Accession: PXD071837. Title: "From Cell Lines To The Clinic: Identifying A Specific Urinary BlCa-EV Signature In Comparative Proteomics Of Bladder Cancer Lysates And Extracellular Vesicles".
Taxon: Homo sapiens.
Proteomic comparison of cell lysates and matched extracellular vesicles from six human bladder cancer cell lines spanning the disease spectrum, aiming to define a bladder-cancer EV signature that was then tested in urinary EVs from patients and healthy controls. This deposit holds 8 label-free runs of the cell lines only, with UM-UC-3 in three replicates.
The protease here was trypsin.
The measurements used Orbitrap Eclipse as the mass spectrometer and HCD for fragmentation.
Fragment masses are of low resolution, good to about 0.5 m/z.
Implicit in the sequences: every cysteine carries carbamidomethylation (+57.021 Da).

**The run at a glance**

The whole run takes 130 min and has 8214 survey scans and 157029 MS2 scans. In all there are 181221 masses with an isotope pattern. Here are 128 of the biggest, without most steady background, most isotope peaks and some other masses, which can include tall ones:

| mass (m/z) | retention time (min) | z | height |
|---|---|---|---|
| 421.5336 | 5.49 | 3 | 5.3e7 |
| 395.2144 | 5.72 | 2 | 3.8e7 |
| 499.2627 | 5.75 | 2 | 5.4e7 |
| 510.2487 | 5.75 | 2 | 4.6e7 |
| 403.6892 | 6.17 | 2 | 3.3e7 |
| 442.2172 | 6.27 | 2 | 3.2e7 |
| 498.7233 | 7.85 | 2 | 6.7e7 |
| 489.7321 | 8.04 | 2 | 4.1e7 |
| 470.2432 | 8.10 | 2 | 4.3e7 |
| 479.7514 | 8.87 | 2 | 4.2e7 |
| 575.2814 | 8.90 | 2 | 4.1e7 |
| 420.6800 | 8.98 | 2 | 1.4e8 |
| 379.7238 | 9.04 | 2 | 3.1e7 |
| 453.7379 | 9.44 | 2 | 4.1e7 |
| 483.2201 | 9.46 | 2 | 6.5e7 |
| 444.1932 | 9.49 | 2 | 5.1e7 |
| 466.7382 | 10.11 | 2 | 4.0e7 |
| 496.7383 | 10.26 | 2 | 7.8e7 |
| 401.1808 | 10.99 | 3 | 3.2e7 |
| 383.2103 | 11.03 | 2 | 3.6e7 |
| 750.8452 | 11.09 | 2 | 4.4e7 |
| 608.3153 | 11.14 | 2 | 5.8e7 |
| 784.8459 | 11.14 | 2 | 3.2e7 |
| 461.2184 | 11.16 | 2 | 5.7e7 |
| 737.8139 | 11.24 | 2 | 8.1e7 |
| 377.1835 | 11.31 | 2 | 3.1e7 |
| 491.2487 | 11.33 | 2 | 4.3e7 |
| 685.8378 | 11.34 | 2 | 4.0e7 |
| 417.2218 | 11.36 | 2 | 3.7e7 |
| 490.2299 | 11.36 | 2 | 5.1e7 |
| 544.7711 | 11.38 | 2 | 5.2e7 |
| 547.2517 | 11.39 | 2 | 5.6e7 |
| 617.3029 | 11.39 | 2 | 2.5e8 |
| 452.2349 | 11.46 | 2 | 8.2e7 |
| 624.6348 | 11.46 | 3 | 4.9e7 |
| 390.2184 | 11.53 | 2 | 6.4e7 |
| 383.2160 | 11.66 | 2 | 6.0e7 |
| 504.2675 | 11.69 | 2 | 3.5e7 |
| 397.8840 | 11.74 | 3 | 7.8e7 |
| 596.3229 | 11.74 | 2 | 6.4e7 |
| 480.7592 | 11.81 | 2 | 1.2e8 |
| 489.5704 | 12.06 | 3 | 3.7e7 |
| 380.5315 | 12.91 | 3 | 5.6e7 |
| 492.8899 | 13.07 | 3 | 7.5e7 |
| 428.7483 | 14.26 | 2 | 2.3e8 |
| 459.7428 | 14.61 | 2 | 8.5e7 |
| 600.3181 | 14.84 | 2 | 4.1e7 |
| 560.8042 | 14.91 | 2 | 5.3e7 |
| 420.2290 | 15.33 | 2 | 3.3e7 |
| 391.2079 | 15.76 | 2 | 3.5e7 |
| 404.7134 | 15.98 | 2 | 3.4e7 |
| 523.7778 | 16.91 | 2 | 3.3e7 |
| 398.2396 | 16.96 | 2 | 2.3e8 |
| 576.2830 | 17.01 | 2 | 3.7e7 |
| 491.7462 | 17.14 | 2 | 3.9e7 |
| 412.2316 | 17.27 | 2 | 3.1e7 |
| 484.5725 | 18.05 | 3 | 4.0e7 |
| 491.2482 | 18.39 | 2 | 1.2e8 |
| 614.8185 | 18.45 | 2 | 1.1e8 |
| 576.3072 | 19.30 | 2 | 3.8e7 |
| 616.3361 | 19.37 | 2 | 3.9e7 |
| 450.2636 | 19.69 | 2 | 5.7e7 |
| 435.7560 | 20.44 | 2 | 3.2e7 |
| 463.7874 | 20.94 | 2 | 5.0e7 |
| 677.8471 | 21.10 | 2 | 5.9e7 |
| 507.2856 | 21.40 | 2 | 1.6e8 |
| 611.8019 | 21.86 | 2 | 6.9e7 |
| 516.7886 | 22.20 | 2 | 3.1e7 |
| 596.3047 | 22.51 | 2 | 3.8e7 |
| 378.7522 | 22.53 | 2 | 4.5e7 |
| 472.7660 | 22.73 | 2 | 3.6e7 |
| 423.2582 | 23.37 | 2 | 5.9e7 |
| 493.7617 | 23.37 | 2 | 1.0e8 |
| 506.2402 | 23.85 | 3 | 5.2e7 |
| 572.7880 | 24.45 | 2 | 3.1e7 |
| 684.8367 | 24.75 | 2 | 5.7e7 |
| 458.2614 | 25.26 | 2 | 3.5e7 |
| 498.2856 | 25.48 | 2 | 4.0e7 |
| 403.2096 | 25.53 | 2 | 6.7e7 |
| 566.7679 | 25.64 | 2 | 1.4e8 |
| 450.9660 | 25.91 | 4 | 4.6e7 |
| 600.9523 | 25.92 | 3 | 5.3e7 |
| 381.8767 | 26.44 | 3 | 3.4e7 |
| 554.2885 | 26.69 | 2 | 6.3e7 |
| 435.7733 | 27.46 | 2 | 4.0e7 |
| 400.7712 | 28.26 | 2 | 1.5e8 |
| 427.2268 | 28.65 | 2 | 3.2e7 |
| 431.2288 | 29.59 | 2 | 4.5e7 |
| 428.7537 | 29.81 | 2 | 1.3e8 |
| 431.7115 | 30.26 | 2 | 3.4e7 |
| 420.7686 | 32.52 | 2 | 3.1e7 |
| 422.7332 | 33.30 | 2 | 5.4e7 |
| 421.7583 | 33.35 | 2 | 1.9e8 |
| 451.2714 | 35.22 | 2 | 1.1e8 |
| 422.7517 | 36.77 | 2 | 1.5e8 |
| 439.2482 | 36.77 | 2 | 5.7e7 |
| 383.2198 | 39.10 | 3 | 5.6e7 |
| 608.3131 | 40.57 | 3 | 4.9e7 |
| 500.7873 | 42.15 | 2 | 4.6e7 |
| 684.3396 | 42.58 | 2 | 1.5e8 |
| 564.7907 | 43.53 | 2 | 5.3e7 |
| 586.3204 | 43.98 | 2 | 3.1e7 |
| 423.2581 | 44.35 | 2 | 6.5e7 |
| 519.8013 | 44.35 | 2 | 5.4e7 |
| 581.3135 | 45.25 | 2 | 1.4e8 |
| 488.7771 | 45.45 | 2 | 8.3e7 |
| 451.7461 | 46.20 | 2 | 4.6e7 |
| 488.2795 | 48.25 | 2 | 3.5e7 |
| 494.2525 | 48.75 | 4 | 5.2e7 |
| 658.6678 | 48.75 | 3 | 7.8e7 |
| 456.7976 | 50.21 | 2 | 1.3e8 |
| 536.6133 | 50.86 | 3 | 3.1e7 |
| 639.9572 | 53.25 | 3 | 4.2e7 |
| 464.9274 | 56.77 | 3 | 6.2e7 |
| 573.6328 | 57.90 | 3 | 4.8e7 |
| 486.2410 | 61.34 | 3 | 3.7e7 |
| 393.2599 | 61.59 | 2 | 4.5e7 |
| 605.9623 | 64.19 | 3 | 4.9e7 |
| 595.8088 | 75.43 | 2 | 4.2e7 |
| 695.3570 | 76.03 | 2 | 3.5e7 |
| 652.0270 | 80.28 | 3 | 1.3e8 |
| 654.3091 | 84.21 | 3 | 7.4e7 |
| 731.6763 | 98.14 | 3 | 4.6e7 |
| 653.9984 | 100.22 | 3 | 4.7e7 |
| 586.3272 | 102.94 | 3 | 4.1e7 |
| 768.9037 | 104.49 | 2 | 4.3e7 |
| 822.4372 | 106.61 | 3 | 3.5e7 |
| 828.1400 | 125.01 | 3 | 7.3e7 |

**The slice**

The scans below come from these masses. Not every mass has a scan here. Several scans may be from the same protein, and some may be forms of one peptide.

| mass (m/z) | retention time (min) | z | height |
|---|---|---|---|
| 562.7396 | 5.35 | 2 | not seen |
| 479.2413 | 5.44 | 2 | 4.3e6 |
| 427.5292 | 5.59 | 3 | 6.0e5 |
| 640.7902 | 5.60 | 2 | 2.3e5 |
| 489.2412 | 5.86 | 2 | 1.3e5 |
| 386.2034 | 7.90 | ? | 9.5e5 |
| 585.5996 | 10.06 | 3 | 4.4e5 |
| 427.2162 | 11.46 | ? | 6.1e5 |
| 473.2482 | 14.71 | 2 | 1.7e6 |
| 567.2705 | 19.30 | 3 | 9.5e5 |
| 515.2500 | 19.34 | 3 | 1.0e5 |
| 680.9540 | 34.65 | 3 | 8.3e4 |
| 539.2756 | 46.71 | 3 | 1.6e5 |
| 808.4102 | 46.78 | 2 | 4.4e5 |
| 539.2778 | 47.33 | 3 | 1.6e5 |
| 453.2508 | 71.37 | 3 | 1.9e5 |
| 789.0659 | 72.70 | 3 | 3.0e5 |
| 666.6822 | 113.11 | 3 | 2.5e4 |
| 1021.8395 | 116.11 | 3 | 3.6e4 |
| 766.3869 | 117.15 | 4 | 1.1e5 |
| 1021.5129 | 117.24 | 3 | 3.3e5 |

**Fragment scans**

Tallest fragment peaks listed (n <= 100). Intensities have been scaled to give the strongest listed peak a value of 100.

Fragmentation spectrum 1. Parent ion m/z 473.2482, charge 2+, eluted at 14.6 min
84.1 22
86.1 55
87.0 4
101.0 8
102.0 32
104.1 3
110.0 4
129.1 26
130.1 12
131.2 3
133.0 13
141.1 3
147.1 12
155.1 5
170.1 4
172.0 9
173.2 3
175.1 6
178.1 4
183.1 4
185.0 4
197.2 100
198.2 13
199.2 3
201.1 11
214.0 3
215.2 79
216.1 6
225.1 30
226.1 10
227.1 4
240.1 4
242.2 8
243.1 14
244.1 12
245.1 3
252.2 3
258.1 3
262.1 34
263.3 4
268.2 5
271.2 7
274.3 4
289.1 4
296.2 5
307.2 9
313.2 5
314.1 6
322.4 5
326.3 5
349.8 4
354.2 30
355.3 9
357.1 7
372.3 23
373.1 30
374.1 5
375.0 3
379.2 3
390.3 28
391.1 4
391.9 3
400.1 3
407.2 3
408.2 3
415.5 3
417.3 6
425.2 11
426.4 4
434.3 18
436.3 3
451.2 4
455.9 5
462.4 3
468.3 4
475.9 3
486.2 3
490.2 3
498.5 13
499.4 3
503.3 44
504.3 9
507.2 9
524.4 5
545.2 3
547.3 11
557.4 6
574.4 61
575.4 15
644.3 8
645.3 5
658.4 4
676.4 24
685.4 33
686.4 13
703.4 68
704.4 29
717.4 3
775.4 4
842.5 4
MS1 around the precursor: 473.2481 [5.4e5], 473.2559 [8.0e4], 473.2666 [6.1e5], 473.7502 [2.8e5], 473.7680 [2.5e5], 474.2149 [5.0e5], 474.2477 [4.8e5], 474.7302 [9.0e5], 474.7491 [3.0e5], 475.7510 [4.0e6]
Likeliest peptide: EIEALQDK - secure, 99%
Fragment assignments:
  147.1 y1 +K
  262.1 y2 +D
  390.3 y3 +Q
  503.3 y4 +L
  574.4 y5 +A
  703.4 y6 +E
  243.1 b2 +EI
  372.3 b3 +E
  129.1 y1-H2O
  557.4 y5-NH3
  225.1 b2-H2O
  354.2 b3-H2O
  425.2 b4-H2O
  102.0 a1
  215.2 a2
  86.1 immonium L/I
  355.3 b3-H2O 13C
  391.1 y3 13C
  426.4 b4-H2O 13C
  504.3 y4 13C
  575.4 y5 13C
  704.4 y6 13C

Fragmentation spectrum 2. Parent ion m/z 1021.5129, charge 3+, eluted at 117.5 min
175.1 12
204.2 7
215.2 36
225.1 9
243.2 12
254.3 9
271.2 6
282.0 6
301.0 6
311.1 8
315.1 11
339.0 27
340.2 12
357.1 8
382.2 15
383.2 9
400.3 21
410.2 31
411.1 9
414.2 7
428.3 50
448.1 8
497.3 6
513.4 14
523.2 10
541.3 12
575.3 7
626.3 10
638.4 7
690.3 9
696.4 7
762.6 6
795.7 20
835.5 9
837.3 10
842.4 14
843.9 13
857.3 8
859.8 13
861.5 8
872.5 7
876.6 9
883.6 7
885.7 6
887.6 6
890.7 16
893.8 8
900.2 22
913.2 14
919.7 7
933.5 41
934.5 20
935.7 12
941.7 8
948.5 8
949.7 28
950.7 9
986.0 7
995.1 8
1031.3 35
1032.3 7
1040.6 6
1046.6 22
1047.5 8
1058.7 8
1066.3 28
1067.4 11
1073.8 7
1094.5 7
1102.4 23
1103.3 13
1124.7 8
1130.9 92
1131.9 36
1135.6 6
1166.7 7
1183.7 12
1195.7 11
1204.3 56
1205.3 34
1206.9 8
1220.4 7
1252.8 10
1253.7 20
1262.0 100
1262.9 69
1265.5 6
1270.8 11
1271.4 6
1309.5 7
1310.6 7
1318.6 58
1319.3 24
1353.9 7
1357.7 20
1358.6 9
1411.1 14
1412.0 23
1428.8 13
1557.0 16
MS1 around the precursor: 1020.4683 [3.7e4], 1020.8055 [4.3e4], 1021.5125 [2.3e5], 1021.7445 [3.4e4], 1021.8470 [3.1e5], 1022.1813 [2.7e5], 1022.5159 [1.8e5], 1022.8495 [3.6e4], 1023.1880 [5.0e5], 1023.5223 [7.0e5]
Likeliest peptide: ELGGAIDFGAAYVLEQASSHIGNSTQATVR - secure, 99%
Fragment assignments:
  175.1 y1 +R
  762.6 y7
  876.6 y8 +N
  933.5 y9 +G
  1046.6 y10 +I
  1183.7 y11 +H
  1270.8 y12 +S
  1357.7 y13 +S
  1428.8 y14 +A
  1557.0 y15 +Q
  900.2 y17^2 +LE
  949.7 y18^2 +V
  1031.3 y19^2 +Y
  1102.4 y21^2 +AA
  1130.9 y22^2 +G
  1204.3 y23^2 +F
  1262.0 y24^2 +D
  1318.6 y25^2 +I
  1353.9 y26^2 +A
  1411.1 y28^2 +GG
  243.2 b2 +EL
  357.1 b4 +GG
  428.3 b5 +A
  541.3 b6 +I
  1166.7 y11-NH3
  1253.7 y12-NH3
  225.1 b2-H2O
  282.0 b3-H2O
  410.2 b5-H2O
  523.2 b6-H2O
  638.4 b7-H2O
  842.4 b9-H2O
  215.2 a2
  400.3 a5
  1252.8 y24-H2O^2 or y12-H2O
  411.1 b5-H2O 13C
  934.5 y9 13C
  1047.5 y10 13C
  1358.6 y13 13C

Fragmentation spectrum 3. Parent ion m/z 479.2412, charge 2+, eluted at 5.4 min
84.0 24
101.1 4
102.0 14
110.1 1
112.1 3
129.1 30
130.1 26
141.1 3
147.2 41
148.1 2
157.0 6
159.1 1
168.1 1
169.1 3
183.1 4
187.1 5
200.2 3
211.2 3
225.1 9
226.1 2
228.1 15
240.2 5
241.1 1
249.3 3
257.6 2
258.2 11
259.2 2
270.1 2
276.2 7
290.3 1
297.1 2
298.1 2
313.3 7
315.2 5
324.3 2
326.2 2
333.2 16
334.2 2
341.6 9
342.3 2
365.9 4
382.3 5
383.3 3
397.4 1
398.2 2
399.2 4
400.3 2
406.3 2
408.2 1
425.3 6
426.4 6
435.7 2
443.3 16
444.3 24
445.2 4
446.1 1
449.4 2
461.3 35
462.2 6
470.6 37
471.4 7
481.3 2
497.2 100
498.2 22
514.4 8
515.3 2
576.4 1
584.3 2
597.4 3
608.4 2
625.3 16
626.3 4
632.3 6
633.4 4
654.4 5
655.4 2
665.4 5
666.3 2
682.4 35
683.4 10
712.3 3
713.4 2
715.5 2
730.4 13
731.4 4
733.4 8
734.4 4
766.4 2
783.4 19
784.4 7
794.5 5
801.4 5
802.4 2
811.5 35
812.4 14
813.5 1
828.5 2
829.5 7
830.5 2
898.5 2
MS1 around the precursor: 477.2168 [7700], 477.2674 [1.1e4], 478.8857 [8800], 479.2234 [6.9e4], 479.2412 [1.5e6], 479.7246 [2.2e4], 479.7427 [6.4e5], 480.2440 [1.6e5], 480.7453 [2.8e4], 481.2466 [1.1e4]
Likeliest peptide: RAPGDQGEK - secure, 99%
Fragment assignments:
  147.2 y1 +K
  276.2 y2 +E
  333.2 y3 +G
  461.3 y4 +Q
  730.4 y7 +PGD
  801.4 y8 +A
  228.1 b2 +RA
  382.3 b4 +PG
  497.2 b5 +D
  625.3 b6 +Q
  682.4 b7 +G
  811.5 b8 +E
  258.2 y2-H2O
  315.2 y3-H2O
  443.3 y4-H2O
  444.3 y4-NH3
  712.3 y7-H2O
  783.4 y8-H2O
  211.2 b2-NH3
  665.4 b7-NH3
  129.1 a1
  200.2 a2
  597.4 a6
  654.4 a7
  470.6 precursor-H2O^2
  445.2 y4-NH3 13C
  462.2 y4 13C
  498.2 b5 13C
  626.3 b6 13C
  666.3 b7-NH3 13C
  683.4 b7 13C
  731.4 y7 13C
  802.4 y8 13C
  812.4 b8 13C

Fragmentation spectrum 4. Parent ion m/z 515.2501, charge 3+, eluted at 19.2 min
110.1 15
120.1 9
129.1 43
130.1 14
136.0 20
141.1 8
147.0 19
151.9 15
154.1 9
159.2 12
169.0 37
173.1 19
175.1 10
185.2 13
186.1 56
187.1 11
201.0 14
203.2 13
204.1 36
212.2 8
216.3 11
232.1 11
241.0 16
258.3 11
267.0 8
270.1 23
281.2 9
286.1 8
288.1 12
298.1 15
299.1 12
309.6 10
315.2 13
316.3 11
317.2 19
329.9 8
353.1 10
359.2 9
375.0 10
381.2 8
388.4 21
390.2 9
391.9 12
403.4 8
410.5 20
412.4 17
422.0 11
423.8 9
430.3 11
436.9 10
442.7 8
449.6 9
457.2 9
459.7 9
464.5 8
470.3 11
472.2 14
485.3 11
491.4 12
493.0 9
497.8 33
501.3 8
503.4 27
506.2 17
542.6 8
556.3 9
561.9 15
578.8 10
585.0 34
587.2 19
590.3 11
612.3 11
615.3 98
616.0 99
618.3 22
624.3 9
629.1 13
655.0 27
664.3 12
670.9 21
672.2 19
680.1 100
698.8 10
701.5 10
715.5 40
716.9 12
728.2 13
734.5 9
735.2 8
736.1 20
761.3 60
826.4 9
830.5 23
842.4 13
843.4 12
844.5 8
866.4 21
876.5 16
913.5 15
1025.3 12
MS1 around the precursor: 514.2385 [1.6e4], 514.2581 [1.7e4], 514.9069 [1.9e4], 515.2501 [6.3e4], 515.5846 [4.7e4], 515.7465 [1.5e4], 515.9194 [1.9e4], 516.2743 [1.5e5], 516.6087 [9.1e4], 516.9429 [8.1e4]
Likeliest peptide: GQEPSRGDVDDALGK - secure, 99%
Fragment assignments:
  147.0 y1 +K
  204.1 y2 +G
  317.2 y3 +L
  388.4 y4 +A
  503.4 y5 +D
  618.3 y6 +D
  359.2 y7^2 +V
  615.3 y12^2
  680.1 y13^2 +E
  315.2 b3 +GQE
  578.8 b11^2
  129.1 y1-H2O
  169.0 b2-NH3
  298.1 b3-NH3
  186.1 b2 or y2-H2O
  670.9 b13^2 or y13-H2O^2

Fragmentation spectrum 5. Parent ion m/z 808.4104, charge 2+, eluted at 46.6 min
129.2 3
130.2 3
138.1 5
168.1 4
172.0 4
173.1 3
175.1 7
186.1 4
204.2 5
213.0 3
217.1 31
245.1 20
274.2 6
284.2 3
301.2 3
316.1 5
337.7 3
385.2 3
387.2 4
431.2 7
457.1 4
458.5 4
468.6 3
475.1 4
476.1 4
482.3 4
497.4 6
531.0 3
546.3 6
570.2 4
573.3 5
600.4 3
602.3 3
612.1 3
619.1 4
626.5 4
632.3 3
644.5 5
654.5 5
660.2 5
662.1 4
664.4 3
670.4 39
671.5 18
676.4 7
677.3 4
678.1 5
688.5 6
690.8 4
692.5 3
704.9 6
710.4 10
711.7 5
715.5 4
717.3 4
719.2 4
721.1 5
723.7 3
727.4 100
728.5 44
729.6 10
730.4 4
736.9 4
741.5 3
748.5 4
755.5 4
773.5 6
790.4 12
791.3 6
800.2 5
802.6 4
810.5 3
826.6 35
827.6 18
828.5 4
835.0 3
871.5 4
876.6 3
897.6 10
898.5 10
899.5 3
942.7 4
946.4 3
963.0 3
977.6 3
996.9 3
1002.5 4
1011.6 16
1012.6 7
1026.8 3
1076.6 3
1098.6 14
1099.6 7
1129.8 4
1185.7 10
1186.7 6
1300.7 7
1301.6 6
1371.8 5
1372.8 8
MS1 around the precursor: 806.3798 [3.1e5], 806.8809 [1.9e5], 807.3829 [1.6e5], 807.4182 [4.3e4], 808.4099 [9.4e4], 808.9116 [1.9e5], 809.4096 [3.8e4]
Likeliest peptide: MLADSSNAVGPPTTVR - secure, 99%
Fragment assignments:
  175.1 y1 +R
  274.2 y2 +V
  573.3 y5 +PTT
  670.4 y6 +P
  727.4 y7 +G
  826.6 y8 +V
  897.6 y9 +A
  1011.6 y10 +N
  1098.6 y11 +S
  1185.7 y12 +S
  1300.7 y13 +D
  1371.8 y14 +A
  245.1 b2 +ML
  316.1 b3 +A
  431.2 b4 +D
  790.4 b8
  946.4 b10 +VG
  710.4 y7-NH3
  871.5 b9-H2O
  217.1 a2
  671.5 y6 13C
  728.5 y7 13C
  791.3 b8 13C
  827.6 y8 13C
  1012.6 y10 13C
  1099.6 y11 13C
  1186.7 y12 13C
  1301.6 y13 13C

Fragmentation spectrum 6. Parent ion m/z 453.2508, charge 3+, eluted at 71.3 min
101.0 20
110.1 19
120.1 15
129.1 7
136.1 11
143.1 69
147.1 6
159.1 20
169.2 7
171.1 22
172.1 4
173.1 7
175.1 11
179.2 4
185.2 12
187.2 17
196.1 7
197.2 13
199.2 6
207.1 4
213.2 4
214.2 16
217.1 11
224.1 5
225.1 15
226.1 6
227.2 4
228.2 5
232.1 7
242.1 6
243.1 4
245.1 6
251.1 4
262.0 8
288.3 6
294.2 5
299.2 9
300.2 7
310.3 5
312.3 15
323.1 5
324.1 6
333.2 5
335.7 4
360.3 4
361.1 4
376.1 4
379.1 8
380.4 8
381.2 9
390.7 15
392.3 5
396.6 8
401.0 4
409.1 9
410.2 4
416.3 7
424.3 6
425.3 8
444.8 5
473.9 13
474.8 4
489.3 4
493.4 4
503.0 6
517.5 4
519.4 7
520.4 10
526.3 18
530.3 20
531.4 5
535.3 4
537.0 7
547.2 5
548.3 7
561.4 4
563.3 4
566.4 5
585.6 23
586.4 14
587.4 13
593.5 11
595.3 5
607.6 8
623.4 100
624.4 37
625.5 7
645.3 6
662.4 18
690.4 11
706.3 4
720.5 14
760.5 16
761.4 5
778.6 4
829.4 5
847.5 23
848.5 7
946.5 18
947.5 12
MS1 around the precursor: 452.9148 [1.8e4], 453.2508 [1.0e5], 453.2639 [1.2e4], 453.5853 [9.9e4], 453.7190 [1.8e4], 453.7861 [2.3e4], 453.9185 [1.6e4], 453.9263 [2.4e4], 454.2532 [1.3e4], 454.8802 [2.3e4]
Likeliest peptide: AVQIVSHPFFGR - secure, 99%
Fragment assignments:
  175.1 y1 +R
  232.1 y2 +G
  526.3 y4 +FF
  623.4 y5 +P
  312.3 y5^2
  760.5 y6 +H
  847.5 y7 +S
  946.5 y8 +V
  473.9 y8^2
  530.3 y9^2 +I
  396.6 y10^3 +Q
  171.1 b2 +AV
  299.2 b3 +Q
  214.2 y2-H2O
  493.4 b5-H2O
  143.1 a2
  110.1 immonium H
  120.1 immonium F
  624.4 y5 13C
  761.4 y6 13C
  848.5 y7 13C
  947.5 y8 13C

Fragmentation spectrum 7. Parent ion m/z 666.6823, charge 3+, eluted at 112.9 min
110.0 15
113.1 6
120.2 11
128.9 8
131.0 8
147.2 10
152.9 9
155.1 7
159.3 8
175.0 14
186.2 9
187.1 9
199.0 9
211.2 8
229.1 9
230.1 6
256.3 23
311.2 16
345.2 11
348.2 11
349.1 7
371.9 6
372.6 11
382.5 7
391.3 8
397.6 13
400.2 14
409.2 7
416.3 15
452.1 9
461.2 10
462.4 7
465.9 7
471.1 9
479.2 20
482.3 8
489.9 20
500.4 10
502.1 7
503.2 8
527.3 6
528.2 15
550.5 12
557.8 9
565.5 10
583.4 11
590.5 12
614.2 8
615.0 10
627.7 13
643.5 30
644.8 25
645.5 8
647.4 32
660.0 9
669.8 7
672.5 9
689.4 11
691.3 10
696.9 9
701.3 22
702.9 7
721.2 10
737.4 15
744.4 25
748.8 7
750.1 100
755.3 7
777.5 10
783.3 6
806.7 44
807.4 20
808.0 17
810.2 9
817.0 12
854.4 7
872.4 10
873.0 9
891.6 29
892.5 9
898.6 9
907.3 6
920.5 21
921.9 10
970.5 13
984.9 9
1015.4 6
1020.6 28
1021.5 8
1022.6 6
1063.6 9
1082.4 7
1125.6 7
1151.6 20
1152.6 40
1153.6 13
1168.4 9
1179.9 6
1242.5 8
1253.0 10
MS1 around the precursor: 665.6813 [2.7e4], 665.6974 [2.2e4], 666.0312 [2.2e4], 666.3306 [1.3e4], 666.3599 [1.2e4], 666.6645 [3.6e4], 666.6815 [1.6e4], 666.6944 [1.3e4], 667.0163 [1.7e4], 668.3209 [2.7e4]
Likeliest peptide: TGPMLPIHMEFTNILQR - secure, 99%
Fragment assignments:
  175.0 y1 +R
  416.3 y3 +LQ
  643.5 y5 +NI
  744.4 y6 +T
  891.6 y7 +F
  1020.6 y8 +E
  1151.6 y9 +M
  644.8 y10^2 +H
  701.3 y11^2 +I
  750.1 y12^2 +P
  806.7 y13^2 +L
  872.4 y14^2 +M
  920.5 y15^2 +P
  614.2 y15^3
  159.3 b2 +TG
  256.3 b3 +P
  500.4 b5 +ML
  489.9 b9^2
  482.3 b5-H2O
  110.0 immonium H
  120.2 immonium F
  892.5 y7 13C
  1021.5 y8 13C

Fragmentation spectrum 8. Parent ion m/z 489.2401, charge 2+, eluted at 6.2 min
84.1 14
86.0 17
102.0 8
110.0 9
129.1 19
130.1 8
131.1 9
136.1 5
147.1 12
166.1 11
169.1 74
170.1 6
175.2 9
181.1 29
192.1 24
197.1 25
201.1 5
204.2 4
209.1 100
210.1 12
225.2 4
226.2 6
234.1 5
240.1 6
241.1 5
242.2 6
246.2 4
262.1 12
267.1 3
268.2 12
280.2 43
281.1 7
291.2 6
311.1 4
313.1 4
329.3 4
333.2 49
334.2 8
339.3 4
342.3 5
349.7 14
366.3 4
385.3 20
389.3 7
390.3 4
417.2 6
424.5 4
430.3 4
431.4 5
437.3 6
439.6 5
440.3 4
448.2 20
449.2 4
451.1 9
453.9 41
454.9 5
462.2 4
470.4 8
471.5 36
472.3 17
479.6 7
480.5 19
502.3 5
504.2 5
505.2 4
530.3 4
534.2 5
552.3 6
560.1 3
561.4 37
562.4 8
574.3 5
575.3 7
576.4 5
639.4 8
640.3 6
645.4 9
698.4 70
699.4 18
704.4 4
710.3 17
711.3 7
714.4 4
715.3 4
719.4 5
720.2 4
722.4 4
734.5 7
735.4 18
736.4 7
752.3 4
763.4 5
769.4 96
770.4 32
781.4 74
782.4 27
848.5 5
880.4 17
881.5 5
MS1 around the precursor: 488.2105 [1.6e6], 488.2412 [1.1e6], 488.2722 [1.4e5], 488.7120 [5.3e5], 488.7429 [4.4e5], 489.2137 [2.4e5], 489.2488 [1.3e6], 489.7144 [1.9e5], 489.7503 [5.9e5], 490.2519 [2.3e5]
Likeliest peptide: PVAASTCSGK - secure, 99%
Fragment assignments:
  147.1 y1 +K
  204.2 y2 +G
  291.2 y3 +S
  451.1 y4 +C
  552.3 y5 +T
  639.4 y6 +S
  710.3 y7 +A
  781.4 y8 +A
  880.4 y9 +V
  197.1 b2 +PV
  268.2 b3 +A
  339.3 b4 +A
  129.1 y1-H2O
  534.2 y5-H2O
  763.4 y8-H2O
  169.1 a2
  480.5 precursor-H2O^2
  711.3 y7 13C
  782.4 y8 13C
  881.5 y9 13C

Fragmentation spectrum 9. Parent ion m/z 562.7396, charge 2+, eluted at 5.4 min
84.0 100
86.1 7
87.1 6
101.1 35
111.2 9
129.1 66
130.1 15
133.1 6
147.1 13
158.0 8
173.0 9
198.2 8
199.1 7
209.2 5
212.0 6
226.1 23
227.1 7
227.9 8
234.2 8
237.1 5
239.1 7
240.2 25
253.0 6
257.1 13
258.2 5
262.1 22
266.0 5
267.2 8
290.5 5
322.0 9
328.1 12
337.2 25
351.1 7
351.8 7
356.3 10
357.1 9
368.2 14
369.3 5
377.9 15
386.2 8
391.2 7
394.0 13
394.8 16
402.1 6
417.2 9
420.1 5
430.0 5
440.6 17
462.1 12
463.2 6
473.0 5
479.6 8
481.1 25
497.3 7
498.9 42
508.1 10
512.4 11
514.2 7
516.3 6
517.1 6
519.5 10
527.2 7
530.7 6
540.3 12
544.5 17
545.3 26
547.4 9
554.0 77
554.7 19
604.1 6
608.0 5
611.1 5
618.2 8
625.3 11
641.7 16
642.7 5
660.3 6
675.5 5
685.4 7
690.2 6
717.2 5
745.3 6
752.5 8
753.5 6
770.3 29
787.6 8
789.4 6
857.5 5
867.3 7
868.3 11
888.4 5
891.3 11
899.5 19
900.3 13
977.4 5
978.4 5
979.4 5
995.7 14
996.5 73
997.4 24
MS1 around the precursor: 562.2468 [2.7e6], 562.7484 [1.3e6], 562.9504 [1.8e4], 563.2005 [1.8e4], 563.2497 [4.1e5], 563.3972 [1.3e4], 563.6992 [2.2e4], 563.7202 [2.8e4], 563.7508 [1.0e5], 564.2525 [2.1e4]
Likeliest peptide: KPEECSCSK - secure, 99%
Fragment assignments:
  147.1 y1 +K
  234.2 y2 +S
  394.0 y3 +C
  481.1 y4 +S
  770.3 y6 +EC
  899.5 y7 +E
  996.5 y8 +P
  498.9 y8^2
  226.1 b2 +KP
  891.3 b7
  129.1 y1-H2O
  209.2 b2-NH3
  337.2 b3-H2O
  101.1 a1
  198.2 a2
  554.0 precursor-H2O^2
  900.3 y7 13C
  997.4 y8 13C

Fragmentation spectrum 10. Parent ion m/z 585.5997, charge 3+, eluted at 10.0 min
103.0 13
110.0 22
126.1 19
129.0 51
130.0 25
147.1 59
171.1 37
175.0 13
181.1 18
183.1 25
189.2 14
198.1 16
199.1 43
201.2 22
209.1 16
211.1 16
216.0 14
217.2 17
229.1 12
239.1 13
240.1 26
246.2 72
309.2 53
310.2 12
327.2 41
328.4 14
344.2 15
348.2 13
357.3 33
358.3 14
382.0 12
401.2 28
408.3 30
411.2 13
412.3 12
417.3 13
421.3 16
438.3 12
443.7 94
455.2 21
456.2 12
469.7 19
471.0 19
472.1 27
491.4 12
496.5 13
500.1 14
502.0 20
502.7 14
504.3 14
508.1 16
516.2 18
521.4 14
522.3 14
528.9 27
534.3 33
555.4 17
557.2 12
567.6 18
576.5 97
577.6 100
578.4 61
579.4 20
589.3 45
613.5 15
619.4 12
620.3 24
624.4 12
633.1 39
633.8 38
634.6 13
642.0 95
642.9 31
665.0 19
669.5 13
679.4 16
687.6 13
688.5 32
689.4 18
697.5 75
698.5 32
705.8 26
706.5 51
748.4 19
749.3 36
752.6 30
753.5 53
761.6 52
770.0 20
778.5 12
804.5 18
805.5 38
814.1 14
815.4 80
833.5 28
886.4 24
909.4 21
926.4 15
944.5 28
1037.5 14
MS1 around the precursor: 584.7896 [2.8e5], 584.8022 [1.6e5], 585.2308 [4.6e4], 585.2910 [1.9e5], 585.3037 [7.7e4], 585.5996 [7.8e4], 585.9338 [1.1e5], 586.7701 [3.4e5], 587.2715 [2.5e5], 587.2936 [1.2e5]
Likeliest peptide: ESQQQSEDREYEVK - secure, 99%
Fragment assignments:
  147.1 y1 +K
  246.2 y2 +V
  469.7 y7^2
  534.3 y8^2 +E
  577.6 y9^2 +S
  642.0 y10^2 +Q
  705.8 y11^2 +Q
  770.0 y12^2 +Q
  217.2 b2 +ES
  688.5 b6
  129.0 y1-H2O
  199.1 b2-H2O
  189.2 a2
  689.4 b6 13C

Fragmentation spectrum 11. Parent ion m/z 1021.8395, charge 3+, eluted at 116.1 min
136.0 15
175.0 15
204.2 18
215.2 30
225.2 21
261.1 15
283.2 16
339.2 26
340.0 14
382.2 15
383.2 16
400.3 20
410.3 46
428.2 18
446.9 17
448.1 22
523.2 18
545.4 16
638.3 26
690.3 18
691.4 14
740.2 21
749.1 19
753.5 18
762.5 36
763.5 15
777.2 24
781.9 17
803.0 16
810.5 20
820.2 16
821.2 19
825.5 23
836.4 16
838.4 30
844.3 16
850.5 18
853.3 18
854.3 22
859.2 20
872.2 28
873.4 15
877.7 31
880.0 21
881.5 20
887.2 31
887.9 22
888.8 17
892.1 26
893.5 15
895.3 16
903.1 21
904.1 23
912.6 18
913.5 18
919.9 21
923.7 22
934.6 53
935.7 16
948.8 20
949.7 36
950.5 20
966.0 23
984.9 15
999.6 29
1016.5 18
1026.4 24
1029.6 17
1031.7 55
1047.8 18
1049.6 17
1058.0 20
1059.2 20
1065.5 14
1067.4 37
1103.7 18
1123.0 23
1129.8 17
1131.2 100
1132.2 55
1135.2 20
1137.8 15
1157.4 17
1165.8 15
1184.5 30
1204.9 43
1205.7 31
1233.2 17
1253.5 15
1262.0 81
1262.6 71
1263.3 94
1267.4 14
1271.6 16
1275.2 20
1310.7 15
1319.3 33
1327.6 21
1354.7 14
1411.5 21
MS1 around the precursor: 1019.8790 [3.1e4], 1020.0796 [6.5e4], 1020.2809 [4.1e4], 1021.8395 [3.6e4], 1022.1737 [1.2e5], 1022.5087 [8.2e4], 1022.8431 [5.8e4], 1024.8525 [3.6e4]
Relative to scan 2, the neutral mass is about 0.98 Da heavier. The peaks in common include that scan's b5, y1, y7, y18^2, y19^2, y22^2, y24^2 and y28^2.
Likeliest peptide: ELGGAIDFGAAYVLEQASSHIGN[Deamidated]STQATVR - secure, 98%
Fragment assignments:
  175.0 y1 +R
  762.5 y7
  877.7 y8 +N[Deamidated]
  934.6 y9 +G
  1047.8 y10 +I
  1184.5 y11 +H
  1271.6 y12 +S
  844.3 y16^2
  949.7 y18^2 +VL
  1031.7 y19^2 +Y
  1067.4 y20^2 +A
  1131.2 y22^2 +GA
  1204.9 y23^2 +F
  1262.0 y24^2 +D
  1411.5 y28^2
  428.2 b5
  1165.8 b12
  225.2 b2-H2O
  339.2 b4-H2O
  410.3 b5-H2O
  638.3 b7-H2O
  215.2 a2
  136.0 immonium Y
  763.5 y7 13C
  935.7 y9 13C

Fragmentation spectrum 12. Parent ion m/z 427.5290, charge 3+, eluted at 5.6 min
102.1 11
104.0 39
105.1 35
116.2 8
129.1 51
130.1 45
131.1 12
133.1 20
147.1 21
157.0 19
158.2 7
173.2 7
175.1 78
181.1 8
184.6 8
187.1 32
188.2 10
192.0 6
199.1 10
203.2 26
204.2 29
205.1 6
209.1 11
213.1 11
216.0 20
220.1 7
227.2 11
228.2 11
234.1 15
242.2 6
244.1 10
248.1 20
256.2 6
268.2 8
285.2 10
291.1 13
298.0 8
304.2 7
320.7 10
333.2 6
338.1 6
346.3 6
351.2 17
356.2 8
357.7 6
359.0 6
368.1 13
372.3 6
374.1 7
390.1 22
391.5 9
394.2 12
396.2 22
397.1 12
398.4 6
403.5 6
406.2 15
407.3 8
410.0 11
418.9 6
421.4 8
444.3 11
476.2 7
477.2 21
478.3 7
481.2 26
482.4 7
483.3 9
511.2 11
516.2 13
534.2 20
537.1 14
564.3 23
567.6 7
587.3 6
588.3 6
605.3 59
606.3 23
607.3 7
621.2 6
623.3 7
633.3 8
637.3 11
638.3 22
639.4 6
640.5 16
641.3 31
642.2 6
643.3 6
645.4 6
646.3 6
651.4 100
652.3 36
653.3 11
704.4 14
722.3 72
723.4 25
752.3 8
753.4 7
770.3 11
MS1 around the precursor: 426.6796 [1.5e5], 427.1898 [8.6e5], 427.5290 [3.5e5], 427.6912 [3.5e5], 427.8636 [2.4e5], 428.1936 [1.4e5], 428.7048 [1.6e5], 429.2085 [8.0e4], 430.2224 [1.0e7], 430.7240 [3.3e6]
Against scan 9, this peptide measures about 156.10 Da heavier. The peaks in common include scan 9's y1, y2, y3, y4 and y6.
Likeliest peptide: RKPEECSCSK - secure, 99%
Fragment assignments:
  147.1 y1 +K
  234.1 y2 +S
  394.2 y3 +C
  481.2 y4 +S
  641.3 y5 +C
  770.3 y6 +E
  285.2 b2 +RK
  511.2 b4 +PE
  640.5 b5 +E
  320.7 b5^2
  444.3 b7^2 +CS
  129.1 a1 or y1-H2O
  482.4 y4 13C
  642.2 y5 13C

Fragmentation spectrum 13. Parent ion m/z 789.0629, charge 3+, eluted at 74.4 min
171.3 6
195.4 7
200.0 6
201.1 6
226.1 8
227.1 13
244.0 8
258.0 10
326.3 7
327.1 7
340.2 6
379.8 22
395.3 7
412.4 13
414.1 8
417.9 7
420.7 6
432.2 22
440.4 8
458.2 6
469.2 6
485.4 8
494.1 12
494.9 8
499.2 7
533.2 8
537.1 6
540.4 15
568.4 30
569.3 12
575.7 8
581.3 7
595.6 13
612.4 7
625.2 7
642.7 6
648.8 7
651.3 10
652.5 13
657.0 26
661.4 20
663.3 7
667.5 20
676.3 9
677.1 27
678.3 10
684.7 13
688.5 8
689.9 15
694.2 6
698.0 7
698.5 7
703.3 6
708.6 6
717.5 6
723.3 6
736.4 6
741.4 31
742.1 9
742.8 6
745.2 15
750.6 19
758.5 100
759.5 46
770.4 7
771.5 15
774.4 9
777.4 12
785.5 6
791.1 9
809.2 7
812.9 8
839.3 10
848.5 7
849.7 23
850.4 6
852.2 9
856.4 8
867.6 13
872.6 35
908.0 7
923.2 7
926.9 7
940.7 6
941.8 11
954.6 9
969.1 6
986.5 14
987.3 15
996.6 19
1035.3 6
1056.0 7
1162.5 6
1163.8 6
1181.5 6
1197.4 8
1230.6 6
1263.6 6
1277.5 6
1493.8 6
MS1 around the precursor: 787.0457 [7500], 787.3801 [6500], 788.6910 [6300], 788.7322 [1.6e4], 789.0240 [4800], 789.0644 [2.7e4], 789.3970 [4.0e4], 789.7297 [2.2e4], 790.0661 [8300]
Likeliest peptide: VPEIEVTVEGPNNNNPQTSAVR as its M+1 isotope - outside chance, 35%; VPEIEVTVEGPNNN[Deamidated]NPQTSAVR - outside chance, 20%; VPEIEVTVEGPNN[Deamidated]NNPQTSAVR - outside chance, 15%; VPEIEVTVEGPN[Deamidated]NNNPQTSAVR - outside chance, 10%; other - outside chance, 20%
Fragment assignments (first sequence):
  533.2 y5
  661.4 y6 +Q
  758.5 y7 +P
  379.8 y7^2
  872.6 y8 +N
  986.5 y9 +N
  849.7 y16^2
  326.3 b3 +VPE
  568.4 b5 +IE
  667.5 b6 +V
  867.6 b8 +TV
  996.6 b9 +E
  689.9 b13^2
  954.6 y18-H2O^2
  540.4 a5
  569.3 b5 13C
  759.5 y7 13C

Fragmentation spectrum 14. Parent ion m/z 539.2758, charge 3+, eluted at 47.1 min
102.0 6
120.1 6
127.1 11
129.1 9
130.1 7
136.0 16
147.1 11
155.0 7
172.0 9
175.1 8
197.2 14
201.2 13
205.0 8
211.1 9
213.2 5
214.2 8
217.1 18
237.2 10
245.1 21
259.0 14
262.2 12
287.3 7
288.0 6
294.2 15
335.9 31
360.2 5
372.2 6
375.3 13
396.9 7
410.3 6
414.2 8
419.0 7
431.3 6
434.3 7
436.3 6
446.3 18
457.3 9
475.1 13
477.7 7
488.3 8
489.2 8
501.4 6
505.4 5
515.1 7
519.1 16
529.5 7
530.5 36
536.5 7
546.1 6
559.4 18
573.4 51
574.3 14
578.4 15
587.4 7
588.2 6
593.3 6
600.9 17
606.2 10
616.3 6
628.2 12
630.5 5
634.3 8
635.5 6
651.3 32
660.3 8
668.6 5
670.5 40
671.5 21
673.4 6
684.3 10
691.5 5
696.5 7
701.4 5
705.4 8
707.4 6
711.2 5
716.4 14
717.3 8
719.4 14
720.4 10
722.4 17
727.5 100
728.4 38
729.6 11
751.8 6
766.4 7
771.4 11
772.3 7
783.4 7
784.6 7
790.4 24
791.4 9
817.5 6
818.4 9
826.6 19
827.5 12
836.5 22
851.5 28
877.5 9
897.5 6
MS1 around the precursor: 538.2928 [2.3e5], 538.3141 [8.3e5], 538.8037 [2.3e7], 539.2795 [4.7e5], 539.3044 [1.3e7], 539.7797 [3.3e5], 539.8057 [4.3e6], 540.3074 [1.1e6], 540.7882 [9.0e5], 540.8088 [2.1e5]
Same neutral mass as scan 5, in a different charge state. Recurring here: that scan's b4, b8, y1, y5, y6, y7, y8 and y9.
Likeliest peptide: MLADSSNAVGPPTTVR - secure, 99%
Fragment assignments:
  175.1 y1 +R
  375.3 y3 +TV
  573.4 y5 +PT
  670.5 y6 +P
  335.9 y6^2
  727.5 y7 +G
  826.6 y8 +V
  897.5 y9 +A
  651.3 y13^2
  431.3 b4
  719.4 b7 +SSN
  790.4 b8 +A
  217.1 a2
  574.3 y5 13C
  671.5 y6 13C
  728.4 y7 13C
  791.4 b8 13C
  827.5 y8 13C

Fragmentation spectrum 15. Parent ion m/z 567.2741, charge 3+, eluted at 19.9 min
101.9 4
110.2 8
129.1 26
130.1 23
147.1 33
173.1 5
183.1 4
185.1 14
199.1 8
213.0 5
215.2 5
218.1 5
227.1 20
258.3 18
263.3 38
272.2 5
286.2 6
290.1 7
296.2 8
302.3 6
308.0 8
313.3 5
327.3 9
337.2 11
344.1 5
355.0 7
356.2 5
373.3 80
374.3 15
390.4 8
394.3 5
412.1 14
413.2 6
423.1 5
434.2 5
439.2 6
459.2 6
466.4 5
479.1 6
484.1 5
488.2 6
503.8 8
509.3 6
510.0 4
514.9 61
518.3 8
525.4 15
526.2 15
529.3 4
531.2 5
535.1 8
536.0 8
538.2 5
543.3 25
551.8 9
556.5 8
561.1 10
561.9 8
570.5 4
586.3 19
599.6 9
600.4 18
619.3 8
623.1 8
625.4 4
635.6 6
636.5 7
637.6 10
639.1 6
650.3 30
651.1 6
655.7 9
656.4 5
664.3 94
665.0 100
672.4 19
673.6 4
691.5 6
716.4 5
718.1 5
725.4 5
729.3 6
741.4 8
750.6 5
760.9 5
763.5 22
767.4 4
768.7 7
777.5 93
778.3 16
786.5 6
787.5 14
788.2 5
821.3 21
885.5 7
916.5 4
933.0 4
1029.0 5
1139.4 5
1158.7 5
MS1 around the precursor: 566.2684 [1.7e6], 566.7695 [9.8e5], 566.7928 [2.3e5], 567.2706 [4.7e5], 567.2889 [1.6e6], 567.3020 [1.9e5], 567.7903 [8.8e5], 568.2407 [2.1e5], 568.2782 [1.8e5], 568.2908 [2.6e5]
Likeliest peptide: RRPDQMEDGLEPEK - secure, 99%
Fragment assignments:
  147.1 y1 +K
  373.3 y3 +PE
  672.4 y6 +GLE
  787.5 y7 +D
  394.3 y7^2
  916.5 y8 +E
  313.3 b2 +RR
  525.4 b4 +PD
  263.3 b4^2
  327.3 b5^2 +Q
  514.9 b8^2 +MED
  543.3 b9^2 +G
  664.3 b11^2 +LE
  777.5 b13^2 +PE
  258.3 y2-H2O
  763.5 y13-H2O^2
  296.2 b2-NH3
  767.4 b6-NH3
  374.3 y3 13C

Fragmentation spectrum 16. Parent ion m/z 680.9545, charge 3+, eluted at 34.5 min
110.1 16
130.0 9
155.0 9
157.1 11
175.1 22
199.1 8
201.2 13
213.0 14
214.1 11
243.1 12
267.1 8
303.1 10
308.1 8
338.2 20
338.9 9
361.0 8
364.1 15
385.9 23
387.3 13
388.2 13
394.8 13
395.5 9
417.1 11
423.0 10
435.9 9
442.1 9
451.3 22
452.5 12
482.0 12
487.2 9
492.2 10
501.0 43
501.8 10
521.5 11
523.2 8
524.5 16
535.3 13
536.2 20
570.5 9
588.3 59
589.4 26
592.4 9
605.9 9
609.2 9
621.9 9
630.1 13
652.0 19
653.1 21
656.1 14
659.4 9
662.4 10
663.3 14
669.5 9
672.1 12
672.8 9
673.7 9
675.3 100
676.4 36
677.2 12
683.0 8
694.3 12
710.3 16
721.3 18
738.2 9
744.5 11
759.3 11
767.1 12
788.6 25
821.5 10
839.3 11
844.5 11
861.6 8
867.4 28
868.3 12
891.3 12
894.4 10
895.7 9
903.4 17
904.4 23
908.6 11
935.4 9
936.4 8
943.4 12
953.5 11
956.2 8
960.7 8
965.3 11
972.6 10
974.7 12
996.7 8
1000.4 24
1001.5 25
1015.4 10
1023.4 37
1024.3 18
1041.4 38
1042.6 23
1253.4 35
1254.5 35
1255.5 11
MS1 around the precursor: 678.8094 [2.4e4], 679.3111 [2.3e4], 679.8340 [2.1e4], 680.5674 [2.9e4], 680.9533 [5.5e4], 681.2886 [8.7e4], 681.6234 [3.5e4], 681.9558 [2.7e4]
Likeliest peptide: [Gln->pyro-Glu]-QNCSQHESSPDISHFER - secure, 99%
Fragment assignments:
  175.1 y1 +R
  451.3 y3 +FE
  588.3 y4 +H
  675.3 y5 +S
  903.4 y7 +DI
  1000.4 y8 +P
  501.0 y8^2
  908.6 y15^2
  965.3 y16^2 +N
  385.9 b3 +[Gln->pyro-Glu]-QNC
  738.2 b6 +SQH
  867.4 b7 +E
  1041.4 b9 +SS
  521.5 b9^2
  1253.4 b11 +PD
  1023.4 b9-H2O
  721.3 b6-NH3 or y12^2
  110.1 immonium H
  589.4 y4 13C
  676.4 y5 13C
  868.3 b7 13C
  1024.3 b9-H2O 13C
  1042.6 b9 13C

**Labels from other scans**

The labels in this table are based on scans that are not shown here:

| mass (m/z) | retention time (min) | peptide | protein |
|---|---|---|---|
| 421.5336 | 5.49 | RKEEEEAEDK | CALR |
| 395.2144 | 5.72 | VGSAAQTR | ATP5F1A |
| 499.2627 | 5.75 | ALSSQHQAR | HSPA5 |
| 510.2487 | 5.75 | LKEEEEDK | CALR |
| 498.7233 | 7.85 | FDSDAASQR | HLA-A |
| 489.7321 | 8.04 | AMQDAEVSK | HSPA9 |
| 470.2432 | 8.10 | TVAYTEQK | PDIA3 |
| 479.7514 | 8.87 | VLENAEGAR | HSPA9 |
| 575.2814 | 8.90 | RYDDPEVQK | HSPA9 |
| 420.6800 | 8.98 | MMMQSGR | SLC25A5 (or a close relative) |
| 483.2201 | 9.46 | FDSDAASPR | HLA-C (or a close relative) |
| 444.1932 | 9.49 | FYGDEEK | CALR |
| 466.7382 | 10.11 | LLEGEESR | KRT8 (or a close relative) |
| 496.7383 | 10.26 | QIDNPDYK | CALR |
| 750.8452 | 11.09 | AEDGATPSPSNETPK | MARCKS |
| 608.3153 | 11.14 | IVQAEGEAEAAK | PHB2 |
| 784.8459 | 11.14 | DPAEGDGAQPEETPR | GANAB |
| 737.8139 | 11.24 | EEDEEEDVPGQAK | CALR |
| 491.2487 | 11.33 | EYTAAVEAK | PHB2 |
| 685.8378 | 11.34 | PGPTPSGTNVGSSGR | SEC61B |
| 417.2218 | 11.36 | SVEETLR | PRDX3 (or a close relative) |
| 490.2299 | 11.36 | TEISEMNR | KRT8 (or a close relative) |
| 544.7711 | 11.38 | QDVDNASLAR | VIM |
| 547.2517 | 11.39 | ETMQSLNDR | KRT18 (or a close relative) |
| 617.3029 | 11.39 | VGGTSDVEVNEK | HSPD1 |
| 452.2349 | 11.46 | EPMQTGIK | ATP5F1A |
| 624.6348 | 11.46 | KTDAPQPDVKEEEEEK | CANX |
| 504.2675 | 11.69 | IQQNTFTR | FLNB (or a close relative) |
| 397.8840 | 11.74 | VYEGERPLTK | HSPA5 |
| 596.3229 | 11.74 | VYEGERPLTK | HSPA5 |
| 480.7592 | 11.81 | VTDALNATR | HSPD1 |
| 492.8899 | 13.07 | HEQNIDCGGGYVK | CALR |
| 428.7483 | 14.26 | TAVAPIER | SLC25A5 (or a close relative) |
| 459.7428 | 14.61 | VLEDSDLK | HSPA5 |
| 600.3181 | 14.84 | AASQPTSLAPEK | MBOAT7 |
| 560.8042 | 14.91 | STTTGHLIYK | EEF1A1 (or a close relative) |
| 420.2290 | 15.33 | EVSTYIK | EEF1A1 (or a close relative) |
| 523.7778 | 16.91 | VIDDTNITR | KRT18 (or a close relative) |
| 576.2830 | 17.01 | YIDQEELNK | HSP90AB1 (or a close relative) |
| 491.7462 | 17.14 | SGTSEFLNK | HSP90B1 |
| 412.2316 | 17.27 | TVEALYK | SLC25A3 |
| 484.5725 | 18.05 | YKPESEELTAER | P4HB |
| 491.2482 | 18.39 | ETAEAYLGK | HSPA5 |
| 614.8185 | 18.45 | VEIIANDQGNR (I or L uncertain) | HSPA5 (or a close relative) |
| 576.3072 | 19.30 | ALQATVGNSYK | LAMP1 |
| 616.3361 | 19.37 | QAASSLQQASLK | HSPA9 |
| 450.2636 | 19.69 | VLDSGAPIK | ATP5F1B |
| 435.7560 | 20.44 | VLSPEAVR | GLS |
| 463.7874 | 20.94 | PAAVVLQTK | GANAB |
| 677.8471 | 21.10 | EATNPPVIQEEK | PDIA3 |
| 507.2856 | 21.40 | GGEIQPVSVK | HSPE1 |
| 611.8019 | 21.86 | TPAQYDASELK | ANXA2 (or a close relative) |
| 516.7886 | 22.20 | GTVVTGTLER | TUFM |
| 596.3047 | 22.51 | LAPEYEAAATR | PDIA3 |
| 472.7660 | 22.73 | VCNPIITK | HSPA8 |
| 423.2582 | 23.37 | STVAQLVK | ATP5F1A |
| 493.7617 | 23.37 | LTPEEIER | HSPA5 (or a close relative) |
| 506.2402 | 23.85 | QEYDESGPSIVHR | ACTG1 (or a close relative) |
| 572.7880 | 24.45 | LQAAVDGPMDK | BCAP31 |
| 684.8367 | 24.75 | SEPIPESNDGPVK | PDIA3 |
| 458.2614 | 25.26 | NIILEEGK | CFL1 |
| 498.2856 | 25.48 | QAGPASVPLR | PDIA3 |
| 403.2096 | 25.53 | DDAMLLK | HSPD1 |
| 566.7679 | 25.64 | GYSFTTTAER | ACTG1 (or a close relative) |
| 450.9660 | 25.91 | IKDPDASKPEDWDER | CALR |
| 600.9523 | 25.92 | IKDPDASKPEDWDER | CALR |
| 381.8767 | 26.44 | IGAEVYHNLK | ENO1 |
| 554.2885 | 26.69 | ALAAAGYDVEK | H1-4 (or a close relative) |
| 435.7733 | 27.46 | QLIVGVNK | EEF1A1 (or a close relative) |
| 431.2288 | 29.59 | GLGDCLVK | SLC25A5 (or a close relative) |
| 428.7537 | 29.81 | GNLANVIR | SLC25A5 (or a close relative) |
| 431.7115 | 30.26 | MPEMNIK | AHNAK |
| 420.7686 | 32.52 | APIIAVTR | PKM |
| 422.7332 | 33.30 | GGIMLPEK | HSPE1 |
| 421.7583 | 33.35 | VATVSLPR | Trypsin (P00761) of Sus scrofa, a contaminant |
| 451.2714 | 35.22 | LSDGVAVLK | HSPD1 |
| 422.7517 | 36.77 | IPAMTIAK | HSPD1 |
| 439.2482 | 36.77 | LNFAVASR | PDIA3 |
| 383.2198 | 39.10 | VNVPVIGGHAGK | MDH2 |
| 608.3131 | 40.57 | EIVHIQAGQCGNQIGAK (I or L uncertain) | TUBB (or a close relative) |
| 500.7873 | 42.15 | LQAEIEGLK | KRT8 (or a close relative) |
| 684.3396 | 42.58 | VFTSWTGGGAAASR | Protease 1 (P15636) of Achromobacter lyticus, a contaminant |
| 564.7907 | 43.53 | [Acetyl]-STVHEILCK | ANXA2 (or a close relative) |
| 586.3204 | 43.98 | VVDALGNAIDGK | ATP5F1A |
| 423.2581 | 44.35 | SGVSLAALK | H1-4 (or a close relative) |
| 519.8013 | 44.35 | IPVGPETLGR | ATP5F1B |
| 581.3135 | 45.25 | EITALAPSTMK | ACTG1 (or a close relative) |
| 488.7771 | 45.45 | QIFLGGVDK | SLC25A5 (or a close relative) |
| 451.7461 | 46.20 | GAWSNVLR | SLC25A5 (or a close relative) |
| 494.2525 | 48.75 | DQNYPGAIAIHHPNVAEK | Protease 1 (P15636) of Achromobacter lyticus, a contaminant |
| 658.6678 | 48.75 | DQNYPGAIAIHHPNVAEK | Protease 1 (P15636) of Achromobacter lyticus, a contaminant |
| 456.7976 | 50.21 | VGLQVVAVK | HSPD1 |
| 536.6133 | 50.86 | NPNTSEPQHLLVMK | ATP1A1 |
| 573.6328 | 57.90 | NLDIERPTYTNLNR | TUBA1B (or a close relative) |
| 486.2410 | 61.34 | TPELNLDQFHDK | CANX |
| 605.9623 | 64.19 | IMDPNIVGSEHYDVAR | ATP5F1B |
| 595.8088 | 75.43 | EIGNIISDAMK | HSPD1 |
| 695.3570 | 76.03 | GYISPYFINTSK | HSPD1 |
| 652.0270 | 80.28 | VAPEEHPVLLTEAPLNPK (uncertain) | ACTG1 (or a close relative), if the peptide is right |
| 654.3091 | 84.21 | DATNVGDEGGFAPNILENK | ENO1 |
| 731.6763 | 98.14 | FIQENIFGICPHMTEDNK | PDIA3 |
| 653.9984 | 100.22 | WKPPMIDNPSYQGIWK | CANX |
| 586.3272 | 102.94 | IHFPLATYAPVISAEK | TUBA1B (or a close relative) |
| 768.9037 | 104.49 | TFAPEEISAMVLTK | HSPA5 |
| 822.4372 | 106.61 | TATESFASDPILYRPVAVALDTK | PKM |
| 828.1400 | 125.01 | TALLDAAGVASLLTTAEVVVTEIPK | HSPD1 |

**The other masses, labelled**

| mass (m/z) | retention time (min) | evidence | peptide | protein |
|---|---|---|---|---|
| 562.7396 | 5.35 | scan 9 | KPEECSCSK | SULF1 |
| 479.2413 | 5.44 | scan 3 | RAPGDQGEK | MCAM |
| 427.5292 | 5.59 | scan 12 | RKPEECSCSK | SULF1 |
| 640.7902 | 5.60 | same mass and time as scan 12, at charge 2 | RKPEECSCSK | SULF1 |
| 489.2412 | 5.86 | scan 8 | PVAASTCSGK | PRC1 |
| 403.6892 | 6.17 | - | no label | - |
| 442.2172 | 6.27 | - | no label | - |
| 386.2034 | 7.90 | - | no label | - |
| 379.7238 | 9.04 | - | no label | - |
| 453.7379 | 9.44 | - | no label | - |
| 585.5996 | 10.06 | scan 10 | ESQQQSEDREYEVK | SAMD9 |
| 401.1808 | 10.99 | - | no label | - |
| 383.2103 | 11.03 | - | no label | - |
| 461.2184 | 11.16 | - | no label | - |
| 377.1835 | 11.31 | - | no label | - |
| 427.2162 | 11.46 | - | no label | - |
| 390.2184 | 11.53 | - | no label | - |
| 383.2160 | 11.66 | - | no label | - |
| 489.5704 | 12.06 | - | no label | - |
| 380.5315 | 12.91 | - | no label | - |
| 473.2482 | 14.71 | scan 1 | EIEALQDK | SULF1 |
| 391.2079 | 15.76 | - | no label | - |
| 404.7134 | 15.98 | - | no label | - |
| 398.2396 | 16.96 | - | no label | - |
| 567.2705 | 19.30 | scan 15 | RRPDQMEDGLEPEK | KIFC1 |
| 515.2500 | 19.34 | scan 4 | GQEPSRGDVDDALGK | EDEM3 |
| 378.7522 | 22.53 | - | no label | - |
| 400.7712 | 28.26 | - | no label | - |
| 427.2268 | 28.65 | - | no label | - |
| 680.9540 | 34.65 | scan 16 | [Gln->pyro-Glu]-QNCSQHESSPDISHFER | IL6ST |
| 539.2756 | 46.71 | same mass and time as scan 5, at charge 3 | MLADSSNAVGPPTTVR | SULF1 |
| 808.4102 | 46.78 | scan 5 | MLADSSNAVGPPTTVR | SULF1 |
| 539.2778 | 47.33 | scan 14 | MLADSSNAVGPPTTVR | SULF1 |
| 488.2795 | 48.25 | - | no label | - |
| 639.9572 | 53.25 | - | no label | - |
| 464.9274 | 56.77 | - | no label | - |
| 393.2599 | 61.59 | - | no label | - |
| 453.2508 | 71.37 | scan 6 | AVQIVSHPFFGR | EDEM3 |
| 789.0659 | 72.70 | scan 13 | VPEIEVTVEGPNNNNPQTSAVR as its M+1 isotope (only a guess) | GTF2I, if the peptide is right |
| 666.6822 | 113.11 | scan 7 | TGPMLPIHMEFTNILQR | SULF1 |
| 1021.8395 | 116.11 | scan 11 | ELGGAIDFGAAYVLEQASSHIGN[Deamidated]STQATVR | ATL3 |
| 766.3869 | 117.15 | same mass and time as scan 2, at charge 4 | ELGGAIDFGAAYVLEQASSHIGNSTQATVR | ATL3 |
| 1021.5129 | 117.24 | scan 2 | ELGGAIDFGAAYVLEQASSHIGNSTQATVR | ATL3 |

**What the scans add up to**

- Scans 1, 5, 7, 9, 12 and 14: 5 peptides of Extracellular sulfatase Sulf-1 (SULF1, Q8IWU6). These scans cover residues 264-280, 598-613, 649-656 and 670-679 of its 871 residues.
- Scans 4 and 6: 2 peptides of ER degradation-enhancing alpha-mannosidase-like protein 3 (EDEM3, Q9BZQ6). These scans cover residues 88-102 and 649-660 of its 932 residues.